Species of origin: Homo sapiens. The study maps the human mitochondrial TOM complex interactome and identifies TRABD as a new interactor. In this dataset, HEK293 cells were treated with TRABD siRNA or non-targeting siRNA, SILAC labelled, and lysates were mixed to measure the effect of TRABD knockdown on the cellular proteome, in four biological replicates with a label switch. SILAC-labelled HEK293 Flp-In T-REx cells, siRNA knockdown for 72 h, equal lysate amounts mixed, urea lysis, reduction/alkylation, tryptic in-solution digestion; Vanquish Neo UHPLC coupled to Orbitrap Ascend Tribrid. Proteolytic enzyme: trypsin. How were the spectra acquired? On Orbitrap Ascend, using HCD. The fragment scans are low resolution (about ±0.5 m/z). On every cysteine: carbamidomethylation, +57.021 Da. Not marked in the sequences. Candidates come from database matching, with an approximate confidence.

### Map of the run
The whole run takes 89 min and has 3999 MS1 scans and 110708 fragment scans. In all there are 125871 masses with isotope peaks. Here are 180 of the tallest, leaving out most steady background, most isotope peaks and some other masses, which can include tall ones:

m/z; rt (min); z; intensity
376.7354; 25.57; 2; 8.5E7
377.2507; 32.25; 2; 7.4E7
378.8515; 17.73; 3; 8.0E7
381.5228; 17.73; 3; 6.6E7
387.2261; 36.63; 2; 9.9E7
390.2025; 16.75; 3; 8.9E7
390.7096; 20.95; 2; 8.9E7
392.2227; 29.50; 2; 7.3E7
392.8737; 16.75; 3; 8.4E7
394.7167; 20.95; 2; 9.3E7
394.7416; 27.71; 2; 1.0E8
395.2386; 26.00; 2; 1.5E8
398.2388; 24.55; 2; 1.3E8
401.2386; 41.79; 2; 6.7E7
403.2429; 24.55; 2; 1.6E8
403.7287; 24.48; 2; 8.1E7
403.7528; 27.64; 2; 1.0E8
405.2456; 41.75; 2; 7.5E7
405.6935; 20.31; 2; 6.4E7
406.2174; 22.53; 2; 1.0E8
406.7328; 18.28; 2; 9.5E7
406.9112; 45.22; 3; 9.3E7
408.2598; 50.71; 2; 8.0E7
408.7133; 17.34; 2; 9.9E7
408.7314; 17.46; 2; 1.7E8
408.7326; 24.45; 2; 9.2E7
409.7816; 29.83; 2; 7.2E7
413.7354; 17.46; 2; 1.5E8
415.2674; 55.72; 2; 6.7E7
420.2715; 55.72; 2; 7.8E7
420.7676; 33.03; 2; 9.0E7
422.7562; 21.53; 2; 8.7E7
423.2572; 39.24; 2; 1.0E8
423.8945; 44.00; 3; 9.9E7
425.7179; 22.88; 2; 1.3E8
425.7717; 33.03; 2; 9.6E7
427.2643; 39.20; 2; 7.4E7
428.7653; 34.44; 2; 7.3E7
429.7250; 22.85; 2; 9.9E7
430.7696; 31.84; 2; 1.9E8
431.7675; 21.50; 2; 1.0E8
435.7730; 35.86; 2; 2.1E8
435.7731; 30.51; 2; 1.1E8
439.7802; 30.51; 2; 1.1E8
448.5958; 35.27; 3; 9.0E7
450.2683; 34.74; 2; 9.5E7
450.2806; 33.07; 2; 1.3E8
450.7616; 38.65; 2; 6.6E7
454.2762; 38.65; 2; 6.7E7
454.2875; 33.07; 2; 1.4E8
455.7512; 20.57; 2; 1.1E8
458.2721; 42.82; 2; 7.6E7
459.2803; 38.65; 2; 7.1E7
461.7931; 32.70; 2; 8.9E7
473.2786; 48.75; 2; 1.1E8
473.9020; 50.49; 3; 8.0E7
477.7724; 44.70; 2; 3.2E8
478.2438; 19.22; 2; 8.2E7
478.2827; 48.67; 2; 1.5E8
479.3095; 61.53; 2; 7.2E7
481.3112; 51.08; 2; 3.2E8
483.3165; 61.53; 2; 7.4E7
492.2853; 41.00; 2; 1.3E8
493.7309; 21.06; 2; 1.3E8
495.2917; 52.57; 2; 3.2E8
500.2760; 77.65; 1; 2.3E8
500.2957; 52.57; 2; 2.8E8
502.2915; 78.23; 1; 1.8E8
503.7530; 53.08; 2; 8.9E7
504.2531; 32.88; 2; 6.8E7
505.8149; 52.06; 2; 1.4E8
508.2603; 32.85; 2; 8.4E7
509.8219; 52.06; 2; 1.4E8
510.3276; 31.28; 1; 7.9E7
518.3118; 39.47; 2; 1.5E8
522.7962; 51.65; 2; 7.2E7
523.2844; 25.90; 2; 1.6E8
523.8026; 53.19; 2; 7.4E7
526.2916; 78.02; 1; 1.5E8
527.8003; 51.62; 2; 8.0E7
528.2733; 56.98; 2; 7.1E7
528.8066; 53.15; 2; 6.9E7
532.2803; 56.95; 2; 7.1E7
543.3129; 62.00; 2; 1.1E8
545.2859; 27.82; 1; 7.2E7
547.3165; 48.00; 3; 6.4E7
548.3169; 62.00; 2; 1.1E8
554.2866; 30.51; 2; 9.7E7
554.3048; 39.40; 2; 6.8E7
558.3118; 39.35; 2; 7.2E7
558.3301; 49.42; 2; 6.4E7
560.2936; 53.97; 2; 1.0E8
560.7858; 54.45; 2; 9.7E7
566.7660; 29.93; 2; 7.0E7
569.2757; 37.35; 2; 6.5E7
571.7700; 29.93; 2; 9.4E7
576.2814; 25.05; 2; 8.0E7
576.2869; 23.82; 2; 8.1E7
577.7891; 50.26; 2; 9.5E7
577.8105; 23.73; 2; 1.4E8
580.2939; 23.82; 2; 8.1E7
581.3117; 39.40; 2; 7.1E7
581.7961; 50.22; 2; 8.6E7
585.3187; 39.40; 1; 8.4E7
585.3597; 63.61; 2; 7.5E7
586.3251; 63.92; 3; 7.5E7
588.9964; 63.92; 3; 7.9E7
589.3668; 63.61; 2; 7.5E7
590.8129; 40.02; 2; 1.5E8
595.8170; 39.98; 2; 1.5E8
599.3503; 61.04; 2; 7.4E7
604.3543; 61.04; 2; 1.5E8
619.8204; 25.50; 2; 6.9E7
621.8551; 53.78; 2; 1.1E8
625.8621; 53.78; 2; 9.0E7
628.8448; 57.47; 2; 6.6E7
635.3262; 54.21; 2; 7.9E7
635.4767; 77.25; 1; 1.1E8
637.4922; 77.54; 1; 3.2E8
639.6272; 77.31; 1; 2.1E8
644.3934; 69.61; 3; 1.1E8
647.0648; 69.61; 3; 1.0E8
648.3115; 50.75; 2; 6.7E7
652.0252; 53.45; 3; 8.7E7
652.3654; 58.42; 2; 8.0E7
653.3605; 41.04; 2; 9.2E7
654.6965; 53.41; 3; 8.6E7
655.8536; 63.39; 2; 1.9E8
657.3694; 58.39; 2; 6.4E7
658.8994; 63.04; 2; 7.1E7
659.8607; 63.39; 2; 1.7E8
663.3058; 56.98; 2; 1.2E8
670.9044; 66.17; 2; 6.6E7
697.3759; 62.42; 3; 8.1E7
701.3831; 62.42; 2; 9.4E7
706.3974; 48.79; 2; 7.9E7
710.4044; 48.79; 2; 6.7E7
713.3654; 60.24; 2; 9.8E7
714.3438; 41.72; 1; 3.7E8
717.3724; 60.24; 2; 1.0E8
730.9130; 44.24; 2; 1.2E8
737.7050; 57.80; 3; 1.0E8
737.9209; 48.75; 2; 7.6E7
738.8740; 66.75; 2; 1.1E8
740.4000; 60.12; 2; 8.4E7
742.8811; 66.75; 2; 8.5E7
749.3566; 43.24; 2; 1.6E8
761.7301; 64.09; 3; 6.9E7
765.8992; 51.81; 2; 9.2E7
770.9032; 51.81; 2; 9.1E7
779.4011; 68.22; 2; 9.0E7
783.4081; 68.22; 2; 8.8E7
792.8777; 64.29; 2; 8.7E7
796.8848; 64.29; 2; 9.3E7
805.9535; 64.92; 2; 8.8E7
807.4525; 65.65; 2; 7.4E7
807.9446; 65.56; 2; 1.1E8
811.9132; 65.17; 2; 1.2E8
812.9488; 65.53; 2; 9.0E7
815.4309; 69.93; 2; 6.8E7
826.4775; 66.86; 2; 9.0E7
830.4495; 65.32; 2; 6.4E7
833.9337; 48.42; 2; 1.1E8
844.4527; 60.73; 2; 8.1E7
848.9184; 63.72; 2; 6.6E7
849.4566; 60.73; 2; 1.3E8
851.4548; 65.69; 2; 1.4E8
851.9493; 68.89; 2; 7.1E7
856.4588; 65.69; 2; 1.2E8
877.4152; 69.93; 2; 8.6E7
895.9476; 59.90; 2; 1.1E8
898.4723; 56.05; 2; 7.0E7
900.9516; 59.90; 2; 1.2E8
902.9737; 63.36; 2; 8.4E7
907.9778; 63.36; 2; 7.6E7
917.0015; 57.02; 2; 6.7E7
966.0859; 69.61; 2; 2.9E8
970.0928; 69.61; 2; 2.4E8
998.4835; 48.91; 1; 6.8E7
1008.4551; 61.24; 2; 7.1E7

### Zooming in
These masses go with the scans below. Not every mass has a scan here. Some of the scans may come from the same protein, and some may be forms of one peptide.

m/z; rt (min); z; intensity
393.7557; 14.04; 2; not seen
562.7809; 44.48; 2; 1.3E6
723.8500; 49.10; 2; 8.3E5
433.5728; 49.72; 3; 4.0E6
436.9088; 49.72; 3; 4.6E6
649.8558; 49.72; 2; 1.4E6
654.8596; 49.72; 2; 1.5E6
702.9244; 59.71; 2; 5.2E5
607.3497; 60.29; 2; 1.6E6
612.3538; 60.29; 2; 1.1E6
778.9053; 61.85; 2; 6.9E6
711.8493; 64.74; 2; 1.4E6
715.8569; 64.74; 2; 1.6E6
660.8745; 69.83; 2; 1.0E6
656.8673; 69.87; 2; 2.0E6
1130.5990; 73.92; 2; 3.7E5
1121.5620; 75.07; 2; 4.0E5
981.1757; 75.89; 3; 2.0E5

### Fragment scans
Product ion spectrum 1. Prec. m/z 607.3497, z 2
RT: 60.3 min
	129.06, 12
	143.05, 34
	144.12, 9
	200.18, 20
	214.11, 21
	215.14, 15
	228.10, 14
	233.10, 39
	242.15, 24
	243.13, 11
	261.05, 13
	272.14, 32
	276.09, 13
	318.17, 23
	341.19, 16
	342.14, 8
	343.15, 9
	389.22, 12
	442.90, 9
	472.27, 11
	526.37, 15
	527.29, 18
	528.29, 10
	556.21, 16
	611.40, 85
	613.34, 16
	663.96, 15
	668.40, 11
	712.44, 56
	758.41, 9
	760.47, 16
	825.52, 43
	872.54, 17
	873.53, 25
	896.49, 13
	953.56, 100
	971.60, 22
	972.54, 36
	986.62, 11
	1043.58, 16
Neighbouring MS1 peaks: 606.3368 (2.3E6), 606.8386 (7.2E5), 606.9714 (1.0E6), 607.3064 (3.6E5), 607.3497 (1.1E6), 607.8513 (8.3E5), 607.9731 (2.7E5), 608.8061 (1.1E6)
Marked peaks:
| m/z | ion |
|---|---|
| 272.14 | y2 |
| 611.40 | y5 |
| 712.44 | y6 |
| 825.52 | y7 |
| 896.49 | y8 |
| 953.56 | y9 |
| 261.05 | b2 |
| 318.17 | b3 |
| 389.22 | b4 |
| 233.10 | a2 |
Candidates:
* LFGALTPLEPR 99%

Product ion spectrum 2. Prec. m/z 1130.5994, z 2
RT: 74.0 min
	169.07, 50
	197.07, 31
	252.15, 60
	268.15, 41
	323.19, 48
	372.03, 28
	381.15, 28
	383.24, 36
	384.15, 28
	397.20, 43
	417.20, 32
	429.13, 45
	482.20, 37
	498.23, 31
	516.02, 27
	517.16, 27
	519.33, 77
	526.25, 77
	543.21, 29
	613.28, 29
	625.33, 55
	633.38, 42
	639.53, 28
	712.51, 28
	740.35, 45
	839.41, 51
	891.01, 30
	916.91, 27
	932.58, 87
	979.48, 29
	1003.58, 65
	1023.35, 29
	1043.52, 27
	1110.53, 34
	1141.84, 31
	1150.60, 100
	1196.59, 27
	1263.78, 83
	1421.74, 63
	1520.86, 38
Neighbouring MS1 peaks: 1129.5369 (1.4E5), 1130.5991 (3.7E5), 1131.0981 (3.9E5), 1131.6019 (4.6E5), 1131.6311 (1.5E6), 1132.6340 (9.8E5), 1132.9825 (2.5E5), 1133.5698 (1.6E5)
Marked peaks:
| m/z | ion |
|---|---|
| 252.15 | y2 |
| 323.19 | y3 |
| 519.33 | y5 |
| 633.38 | y6 |
| 932.58 | y9 |
| 1003.58 | y10 |
| 1150.60 | y11 |
| 1263.78 | y12 |
| 1421.74 | y14 |
| 1520.86 | y15 |
| 1023.35 | y20++ |
| 482.20 | b5 |
| 740.35 | b7 |
| 839.41 | b8 |
| 1110.53 | b11 |
| 197.07 | b2-H2O |
| 979.48 | b10-H2O |
| 383.24 | a4 |
Candidates:
* DVPVAEEVSALFAGELNPVAPK[Label:13C(6)15N(2)] 98%

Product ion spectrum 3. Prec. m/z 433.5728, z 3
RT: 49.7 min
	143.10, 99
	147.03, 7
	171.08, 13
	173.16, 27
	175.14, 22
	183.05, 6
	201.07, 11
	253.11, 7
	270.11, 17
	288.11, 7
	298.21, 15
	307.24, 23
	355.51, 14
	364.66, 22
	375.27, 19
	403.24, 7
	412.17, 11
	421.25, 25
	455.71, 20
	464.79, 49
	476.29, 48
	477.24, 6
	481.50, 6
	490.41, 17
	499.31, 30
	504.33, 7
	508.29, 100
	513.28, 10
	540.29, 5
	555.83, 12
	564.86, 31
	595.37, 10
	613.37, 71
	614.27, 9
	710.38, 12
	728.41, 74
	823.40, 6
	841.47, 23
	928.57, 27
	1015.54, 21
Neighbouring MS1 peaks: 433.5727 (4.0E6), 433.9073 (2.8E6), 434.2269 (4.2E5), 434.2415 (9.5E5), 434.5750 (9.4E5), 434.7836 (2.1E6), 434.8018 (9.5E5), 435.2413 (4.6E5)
Marked peaks:
| m/z | ion |
|---|---|
| 175.14 | y1 |
| 288.11 | y2 |
| 375.27 | y3 |
| 476.29 | y4 |
| 613.37 | y5 |
| 307.24 | y5++ |
| 728.41 | y6 |
| 364.66 | y6++ |
| 841.47 | y7 |
| 421.25 | y7++ |
| 928.57 | y8 |
| 464.79 | y8++ |
| 1015.54 | y9 |
| 508.29 | y9++ |
| 564.86 | y10++ |
| 171.08 | b2 |
| 823.40 | b8 |
| 595.37 | y5-H2O |
| 710.38 | y6-H2O |
| 499.31 | y9-H2O++ |
| 555.83 | y10-H2O++ |
| 403.24 | b8-H2O++ |
| 143.10 | a2 |
| 412.17 | b8++ or y7-H2O++ |
| 477.24 | y4 M+1 |
| 614.27 | y5 M+1 |
Candidates:
* GLLSSLDHTSIR 99%

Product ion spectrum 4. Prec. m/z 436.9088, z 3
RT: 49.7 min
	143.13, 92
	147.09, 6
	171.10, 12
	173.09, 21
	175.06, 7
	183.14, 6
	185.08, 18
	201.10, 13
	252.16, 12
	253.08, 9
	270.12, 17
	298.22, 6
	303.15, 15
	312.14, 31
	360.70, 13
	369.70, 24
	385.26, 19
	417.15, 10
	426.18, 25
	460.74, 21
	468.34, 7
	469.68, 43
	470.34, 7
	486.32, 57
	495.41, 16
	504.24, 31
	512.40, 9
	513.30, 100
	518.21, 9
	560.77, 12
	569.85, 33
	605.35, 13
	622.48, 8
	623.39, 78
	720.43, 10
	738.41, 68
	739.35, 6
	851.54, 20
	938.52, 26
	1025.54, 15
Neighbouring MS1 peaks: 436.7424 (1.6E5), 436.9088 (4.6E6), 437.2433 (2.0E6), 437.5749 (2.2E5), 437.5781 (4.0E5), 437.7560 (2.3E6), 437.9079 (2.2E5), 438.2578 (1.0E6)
Against scan 3, the neutral mass is about 10.01 Da heavier. Recurring here: scan 3's b2. Moved by the same mass: that scan's y1 to 185.08, y2 to 298.22, y3 to 385.26, y4 to 486.32, y5 to 623.39.
Marked peaks:
| m/z | ion |
|---|---|
| 185.08 | y1 |
| 298.22 | y2 |
| 385.26 | y3 |
| 486.32 | y4 |
| 623.39 | y5 |
| 312.14 | y5++ |
| 738.41 | y6 |
| 369.70 | y6++ |
| 851.54 | y7 |
| 426.18 | y7++ |
| 938.52 | y8 |
| 469.68 | y8++ |
| 1025.54 | y9 |
| 513.30 | y9++ |
| 569.85 | y10++ |
| 171.10 | b2 |
| 468.34 | y4-H2O |
| 605.35 | y5-H2O |
| 720.43 | y6-H2O |
| 360.70 | y6-H2O++ |
| 460.74 | y8-H2O++ |
| 504.24 | y9-H2O++ |
| 143.13 | a2 |
| 739.35 | y6 M+1 |
Candidates:
* GLLSSLDHTSIR[Label:13C(6)15N(4)] 99%

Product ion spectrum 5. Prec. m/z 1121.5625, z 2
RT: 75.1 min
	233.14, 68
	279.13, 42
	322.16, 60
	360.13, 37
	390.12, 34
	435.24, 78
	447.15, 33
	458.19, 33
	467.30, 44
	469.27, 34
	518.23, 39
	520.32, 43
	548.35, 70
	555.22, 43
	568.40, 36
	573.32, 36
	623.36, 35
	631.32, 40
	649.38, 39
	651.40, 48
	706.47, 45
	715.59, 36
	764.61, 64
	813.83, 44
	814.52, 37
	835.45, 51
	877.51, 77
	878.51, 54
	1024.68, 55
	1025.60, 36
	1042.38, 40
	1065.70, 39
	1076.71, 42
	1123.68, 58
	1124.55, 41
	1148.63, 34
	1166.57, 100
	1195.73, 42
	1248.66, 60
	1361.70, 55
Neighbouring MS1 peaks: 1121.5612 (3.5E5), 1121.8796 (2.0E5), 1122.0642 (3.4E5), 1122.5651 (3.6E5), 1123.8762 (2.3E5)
Marked peaks:
| m/z | ion |
|---|---|
| 279.13 | y2 |
| 573.32 | y4 |
| 322.16 | b3 |
| 435.24 | b4 |
| 548.35 | b5 |
| 649.38 | b6 |
| 706.47 | b7 |
| 1166.57 | b11 |
| 555.22 | y4-H2O |
| 233.14 | b2-H2O |
| 631.32 | b6-H2O |
| 1148.63 | b11-H2O |
| 520.32 | a5 |
Candidates:
* IHALITGPFDTPYEGGFFLF 90%

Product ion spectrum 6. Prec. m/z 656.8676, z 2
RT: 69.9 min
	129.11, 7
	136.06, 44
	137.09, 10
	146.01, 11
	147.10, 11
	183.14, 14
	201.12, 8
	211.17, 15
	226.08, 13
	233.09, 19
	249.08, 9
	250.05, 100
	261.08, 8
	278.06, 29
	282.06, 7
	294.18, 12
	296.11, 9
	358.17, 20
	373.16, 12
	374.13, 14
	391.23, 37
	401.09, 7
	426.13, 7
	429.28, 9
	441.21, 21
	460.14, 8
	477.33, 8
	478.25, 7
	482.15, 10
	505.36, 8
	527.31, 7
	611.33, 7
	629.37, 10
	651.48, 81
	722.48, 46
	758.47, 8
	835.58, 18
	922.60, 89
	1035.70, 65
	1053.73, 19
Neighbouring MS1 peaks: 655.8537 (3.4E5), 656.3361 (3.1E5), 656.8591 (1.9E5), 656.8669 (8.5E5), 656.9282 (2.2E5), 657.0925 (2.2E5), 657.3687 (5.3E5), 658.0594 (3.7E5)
Marked peaks:
| m/z | ion |
|---|---|
| 147.10 | y1 |
| 294.18 | y2 |
| 441.21 | y3 |
| 651.48 | y5 |
| 722.48 | y6 |
| 835.58 | y7 |
| 922.60 | y8 |
| 1035.70 | y9 |
| 278.06 | b2 |
| 391.23 | b3 |
| 478.25 | b4 |
| 129.11 | y1-H2O |
| 261.08 | b2-NH3 |
| 373.16 | b3-H2O |
| 374.13 | b3-NH3 |
| 460.14 | b4-H2O |
| 250.05 | a2 |
| 136.06 | immonium Y |
Candidates:
* NYLSLAPLFFK 99%

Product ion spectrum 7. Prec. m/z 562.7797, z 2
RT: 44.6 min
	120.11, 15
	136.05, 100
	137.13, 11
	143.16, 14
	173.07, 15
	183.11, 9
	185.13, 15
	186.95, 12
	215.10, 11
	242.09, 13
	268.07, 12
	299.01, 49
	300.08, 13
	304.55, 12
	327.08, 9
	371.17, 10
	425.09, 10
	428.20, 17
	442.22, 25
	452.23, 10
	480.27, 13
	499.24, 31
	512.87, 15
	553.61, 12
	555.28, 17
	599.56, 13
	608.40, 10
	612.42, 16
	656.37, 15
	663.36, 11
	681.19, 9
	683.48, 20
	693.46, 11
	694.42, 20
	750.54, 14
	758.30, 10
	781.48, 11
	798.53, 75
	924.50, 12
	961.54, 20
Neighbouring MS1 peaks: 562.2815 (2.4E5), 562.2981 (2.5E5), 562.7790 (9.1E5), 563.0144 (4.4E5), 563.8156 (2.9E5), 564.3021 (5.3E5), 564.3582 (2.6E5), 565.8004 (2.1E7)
Marked peaks:
| m/z | ion |
|---|---|
| 428.20 | y3 |
| 499.24 | y4 |
| 612.42 | y5 |
| 683.48 | y6 |
| 798.53 | y7 |
| 961.54 | y8 |
| 327.08 | b2 |
| 442.22 | b3 |
| 781.48 | y7-NH3 |
| 608.40 | b5-H2O |
| 299.01 | a2 |
Candidates:
* YYDAIACLK[Label:13C(6)15N(2)] 99%

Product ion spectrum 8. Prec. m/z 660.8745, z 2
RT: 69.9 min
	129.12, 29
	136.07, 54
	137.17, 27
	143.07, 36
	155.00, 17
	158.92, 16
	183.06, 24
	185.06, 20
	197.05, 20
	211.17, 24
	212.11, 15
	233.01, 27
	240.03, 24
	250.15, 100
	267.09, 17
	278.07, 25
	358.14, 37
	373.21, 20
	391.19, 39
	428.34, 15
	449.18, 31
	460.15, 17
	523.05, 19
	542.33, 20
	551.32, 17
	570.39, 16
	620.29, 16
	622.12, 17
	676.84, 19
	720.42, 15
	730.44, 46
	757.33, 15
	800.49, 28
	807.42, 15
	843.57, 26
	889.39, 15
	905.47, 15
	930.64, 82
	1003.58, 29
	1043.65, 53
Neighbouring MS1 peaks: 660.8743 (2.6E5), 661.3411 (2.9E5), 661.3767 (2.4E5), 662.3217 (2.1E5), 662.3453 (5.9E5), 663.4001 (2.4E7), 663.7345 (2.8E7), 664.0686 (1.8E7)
Relative to scan 6, this peptide measures about 8.01 Da heavier. Recurring here: scan 6's b2 and b3. Moved by the same mass: that scan's y1 to 155.00, y3 to 449.18, y6 to 730.44, y7 to 843.57, y8 to 930.64.
Marked peaks:
| m/z | ion |
|---|---|
| 155.00 | y1 |
| 449.18 | y3 |
| 730.44 | y6 |
| 843.57 | y7 |
| 930.64 | y8 |
| 1043.65 | y9 |
| 278.07 | b2 |
| 391.19 | b3 |
| 373.21 | b3-H2O |
| 460.15 | b4-H2O |
| 250.15 | a2 |
| 136.07 | immonium Y |
Candidates:
* NYLSLAPLFFK[Label:13C(6)15N(2)] 99%

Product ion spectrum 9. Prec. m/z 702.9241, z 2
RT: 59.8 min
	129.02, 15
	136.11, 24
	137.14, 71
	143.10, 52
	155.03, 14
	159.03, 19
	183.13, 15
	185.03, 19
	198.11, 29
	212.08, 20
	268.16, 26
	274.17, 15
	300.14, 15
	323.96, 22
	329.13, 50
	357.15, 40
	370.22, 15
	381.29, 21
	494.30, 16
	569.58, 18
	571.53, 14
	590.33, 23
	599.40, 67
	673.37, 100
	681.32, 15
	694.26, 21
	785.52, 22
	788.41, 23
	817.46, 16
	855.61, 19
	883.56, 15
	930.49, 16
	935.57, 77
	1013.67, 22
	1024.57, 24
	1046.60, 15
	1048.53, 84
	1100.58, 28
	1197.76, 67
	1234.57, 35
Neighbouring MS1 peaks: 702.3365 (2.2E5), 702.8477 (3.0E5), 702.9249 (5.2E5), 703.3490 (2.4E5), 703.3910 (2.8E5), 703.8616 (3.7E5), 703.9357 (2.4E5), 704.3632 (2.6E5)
Marked peaks:
| m/z | ion |
|---|---|
| 155.03 | y1 |
| 268.16 | y2 |
| 381.29 | y3 |
| 494.30 | y4 |
| 785.52 | y6 |
| 1013.67 | y8 |
| 1100.58 | y9 |
| 1197.76 | y10 |
| 599.40 | y10++ |
| 1024.57 | b9 |
| 569.58 | b10++ |
| 137.14 | y1-H2O |
| 590.33 | y10-H2O++ |
| 694.26 | p-H2O++ |
| 136.11 | immonium Y |
Candidates:
* K[Label:13C(6)15N(2)]APSDLYQIILK[Label:13C(6)15N(2)] 99%

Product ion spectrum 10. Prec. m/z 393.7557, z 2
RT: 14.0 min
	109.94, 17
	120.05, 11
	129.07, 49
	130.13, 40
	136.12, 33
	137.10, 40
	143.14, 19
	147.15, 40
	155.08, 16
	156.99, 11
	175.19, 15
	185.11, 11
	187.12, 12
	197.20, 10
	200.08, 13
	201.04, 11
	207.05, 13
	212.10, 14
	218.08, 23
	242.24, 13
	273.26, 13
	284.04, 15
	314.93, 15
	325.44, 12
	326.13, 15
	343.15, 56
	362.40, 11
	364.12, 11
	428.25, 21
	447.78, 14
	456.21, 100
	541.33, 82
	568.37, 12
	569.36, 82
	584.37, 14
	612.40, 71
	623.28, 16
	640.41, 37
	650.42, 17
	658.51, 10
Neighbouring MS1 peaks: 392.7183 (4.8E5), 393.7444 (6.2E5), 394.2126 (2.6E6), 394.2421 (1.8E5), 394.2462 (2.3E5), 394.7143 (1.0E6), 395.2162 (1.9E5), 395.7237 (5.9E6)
Marked peaks:
| m/z | ion |
|---|---|
| 155.08 | y1 |
| 212.10 | y2 |
| 650.42 | y6 |
| 137.10 | y1-H2O |
Candidates:
* K[Label:13C(6)15N(2)]PVELGK[Label:13C(6)15N(2)] 60%

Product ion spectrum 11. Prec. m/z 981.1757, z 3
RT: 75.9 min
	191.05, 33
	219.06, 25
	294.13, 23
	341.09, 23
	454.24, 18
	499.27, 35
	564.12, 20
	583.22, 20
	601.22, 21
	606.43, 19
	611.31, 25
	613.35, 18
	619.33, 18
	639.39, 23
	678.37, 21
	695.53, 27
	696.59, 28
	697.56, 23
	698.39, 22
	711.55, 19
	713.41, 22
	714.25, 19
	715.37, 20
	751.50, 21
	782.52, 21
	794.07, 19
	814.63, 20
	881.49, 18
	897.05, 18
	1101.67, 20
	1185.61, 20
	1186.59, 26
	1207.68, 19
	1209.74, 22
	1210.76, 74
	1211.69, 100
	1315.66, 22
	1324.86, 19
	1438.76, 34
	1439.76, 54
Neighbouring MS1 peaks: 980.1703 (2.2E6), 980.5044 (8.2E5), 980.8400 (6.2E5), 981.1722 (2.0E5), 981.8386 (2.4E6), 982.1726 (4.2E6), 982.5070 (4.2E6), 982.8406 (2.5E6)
Marked peaks:
| m/z | ion |
|---|---|
| 1315.66 | y25++ |
Candidates:
* DGHSASGPSSPAVLTVLYPPRQPTFTTR as its M+2 isotope 45%

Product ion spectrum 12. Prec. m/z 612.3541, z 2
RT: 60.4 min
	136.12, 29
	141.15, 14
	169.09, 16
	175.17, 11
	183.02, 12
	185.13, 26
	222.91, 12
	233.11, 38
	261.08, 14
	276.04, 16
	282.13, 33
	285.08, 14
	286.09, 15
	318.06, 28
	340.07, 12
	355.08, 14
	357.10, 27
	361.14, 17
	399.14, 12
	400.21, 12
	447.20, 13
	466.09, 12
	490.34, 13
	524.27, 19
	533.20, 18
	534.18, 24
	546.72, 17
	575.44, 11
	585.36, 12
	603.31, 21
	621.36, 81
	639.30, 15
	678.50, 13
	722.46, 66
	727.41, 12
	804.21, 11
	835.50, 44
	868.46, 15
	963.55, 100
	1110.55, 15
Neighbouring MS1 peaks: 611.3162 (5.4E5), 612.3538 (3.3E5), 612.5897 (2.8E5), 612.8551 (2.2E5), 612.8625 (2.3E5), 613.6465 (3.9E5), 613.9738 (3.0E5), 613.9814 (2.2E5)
Against scan 1, the neutral mass is about 10.01 Da heavier. The peaks in common include scan 1's b2 and b3. Moved by the same mass: scan 1's y2 to 282.13, y5 to 621.36, y6 to 722.46, y7 to 835.50, y9 to 963.55.
Marked peaks:
| m/z | ion |
|---|---|
| 185.13 | y1 |
| 282.13 | y2 |
| 524.27 | y4 |
| 621.36 | y5 |
| 722.46 | y6 |
| 835.50 | y7 |
| 963.55 | y9 |
| 1110.55 | y10 |
| 261.08 | b2 |
| 318.06 | b3 |
| 585.36 | b6-H2O |
| 233.11 | a2 |
| 361.14 | a4 |
Candidates:
* LFGALTPLEPR[Label:13C(6)15N(4)] 99%

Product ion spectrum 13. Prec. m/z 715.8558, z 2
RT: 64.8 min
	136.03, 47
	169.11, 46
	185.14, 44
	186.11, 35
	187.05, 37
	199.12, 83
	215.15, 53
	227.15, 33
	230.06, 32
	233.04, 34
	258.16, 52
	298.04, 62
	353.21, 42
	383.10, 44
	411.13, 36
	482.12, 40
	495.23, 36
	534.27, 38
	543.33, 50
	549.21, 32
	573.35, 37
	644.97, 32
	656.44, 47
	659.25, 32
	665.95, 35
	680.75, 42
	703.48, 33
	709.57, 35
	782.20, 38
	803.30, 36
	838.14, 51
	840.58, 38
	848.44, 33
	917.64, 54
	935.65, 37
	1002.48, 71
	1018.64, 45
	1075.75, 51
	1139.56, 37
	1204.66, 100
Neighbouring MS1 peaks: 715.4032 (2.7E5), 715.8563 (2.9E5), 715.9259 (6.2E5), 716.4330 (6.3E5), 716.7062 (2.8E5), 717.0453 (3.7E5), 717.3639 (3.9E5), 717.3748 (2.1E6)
Marked peaks:
| m/z | ion |
|---|---|
| 383.10 | y3 |
| 543.33 | y4 |
| 656.44 | y5 |
| 803.30 | y6 |
| 1002.48 | y8 |
| 187.05 | b2 |
| 169.11 | b2-H2O |
| 298.04 | b3-H2O |
| 411.13 | b4-H2O |
| 482.12 | b5-H2O |
Candidates:
* EGEIAQFLCDIK[Label:13C(6)15N(2)] 99%

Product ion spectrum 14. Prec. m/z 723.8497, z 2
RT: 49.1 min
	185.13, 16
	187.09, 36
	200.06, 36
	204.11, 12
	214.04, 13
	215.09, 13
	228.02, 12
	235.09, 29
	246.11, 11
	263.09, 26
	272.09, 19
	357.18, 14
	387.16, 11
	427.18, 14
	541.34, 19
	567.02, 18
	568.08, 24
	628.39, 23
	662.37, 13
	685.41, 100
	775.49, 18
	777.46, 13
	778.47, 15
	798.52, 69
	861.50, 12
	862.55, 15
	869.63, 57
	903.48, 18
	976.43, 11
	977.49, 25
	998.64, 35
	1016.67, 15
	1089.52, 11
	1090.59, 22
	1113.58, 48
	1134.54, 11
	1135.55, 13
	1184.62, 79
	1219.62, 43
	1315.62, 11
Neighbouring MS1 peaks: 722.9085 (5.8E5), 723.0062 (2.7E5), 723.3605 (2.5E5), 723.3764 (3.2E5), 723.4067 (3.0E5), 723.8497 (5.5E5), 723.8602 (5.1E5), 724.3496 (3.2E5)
Marked peaks:
| m/z | ion |
|---|---|
| 185.13 | y1 |
| 272.09 | y2 |
| 541.34 | y5 |
| 628.39 | y6 |
| 685.41 | y7 |
| 798.52 | y8 |
| 869.63 | y9 |
| 998.64 | y10 |
| 1113.58 | y11 |
| 1184.62 | y12 |
| 1315.62 | y13 |
| 263.09 | b2 |
| 246.11 | b2-NH3 |
| 235.09 | a2 |
Candidates:
* MMADEALGSGLVSR[Label:13C(6)15N(4)] 99%

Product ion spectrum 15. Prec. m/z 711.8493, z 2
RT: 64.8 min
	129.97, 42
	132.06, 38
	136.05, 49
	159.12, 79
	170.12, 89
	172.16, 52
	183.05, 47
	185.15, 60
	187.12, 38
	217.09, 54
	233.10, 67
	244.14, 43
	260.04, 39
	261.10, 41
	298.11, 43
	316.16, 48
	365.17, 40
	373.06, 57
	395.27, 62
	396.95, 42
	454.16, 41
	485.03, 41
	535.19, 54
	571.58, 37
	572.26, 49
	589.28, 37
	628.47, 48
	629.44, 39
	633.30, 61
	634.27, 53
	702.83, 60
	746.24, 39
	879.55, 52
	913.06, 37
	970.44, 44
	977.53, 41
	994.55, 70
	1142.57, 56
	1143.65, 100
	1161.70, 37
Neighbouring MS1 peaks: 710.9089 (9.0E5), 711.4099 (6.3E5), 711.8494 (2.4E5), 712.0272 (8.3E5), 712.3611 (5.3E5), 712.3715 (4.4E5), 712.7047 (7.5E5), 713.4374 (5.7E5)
Against scan 13, this peptide measures about 8.01 Da lighter. Recurring here: that scan's b2. Moved by the same mass: that scan's y4 to 535.19, y8 to 994.55.
Marked peaks:
| m/z | ion |
|---|---|
| 260.04 | y2 |
| 535.19 | y4 |
| 994.55 | y8 |
| 187.12 | b2 |
| 316.16 | b3 |
| 628.47 | b6 |
| 298.11 | b3-H2O |
| 159.12 | a2 |
| 702.83 | p-H2O++ |
Candidates:
* EGEIAQFLCDIK 98%

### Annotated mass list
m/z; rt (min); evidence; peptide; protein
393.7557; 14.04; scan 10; K[Label:13C(6)15N(2)]PVELGK[Label:13C(6)15N(2)] (uncertain); GALM, if the peptide is right
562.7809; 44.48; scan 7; YYDAIACLK[Label:13C(6)15N(2)]; AIP
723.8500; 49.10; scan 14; MMADEALGSGLVSR[Label:13C(6)15N(4)]; ECH1
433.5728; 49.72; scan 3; GLLSSLDHTSIR; CYC1
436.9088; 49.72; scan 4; GLLSSLDHTSIR[Label:13C(6)15N(4)]; CYC1
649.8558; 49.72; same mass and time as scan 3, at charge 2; GLLSSLDHTSIR; CYC1
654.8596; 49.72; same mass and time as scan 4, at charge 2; GLLSSLDHTSIR[Label:13C(6)15N(4)]; CYC1
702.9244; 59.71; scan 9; K[Label:13C(6)15N(2)]APSDLYQIILK[Label:13C(6)15N(2)]; CAPN1
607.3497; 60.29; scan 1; LFGALTPLEPR; AP3D1
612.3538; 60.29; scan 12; LFGALTPLEPR[Label:13C(6)15N(4)]; AP3D1
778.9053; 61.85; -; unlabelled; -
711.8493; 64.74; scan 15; EGEIAQFLCDIK; AIP
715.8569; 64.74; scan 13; EGEIAQFLCDIK[Label:13C(6)15N(2)]; AIP
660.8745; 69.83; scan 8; NYLSLAPLFFK[Label:13C(6)15N(2)]; AP3D1
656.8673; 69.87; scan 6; NYLSLAPLFFK; AP3D1
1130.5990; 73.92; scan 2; DVPVAEEVSALFAGELNPVAPK[Label:13C(6)15N(2)]; AP3D1
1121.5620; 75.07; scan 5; IHALITGPFDTPYEGGFFLF; UBE2Z
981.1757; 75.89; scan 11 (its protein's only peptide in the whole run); DGHSASGPSSPAVLTVLYPPRQPTFTTR as its M+2 isotope (only a guess); SIGLEC1, if the peptide is right (rests on one peptide)

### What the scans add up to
- Scans 1, 2, 6, 8 and 12: 3 peptides of AP-3 complex subunit delta-1 (AP3D1, O14617). These scans cover residues 217-227, 244-254 and 589-610 of its 1153 residues.
- Scans 7, 13 and 15: 2 peptides of AH receptor-interacting protein (AIP, O00170). These scans cover residues 82-93 and 202-210 of its 330 residues.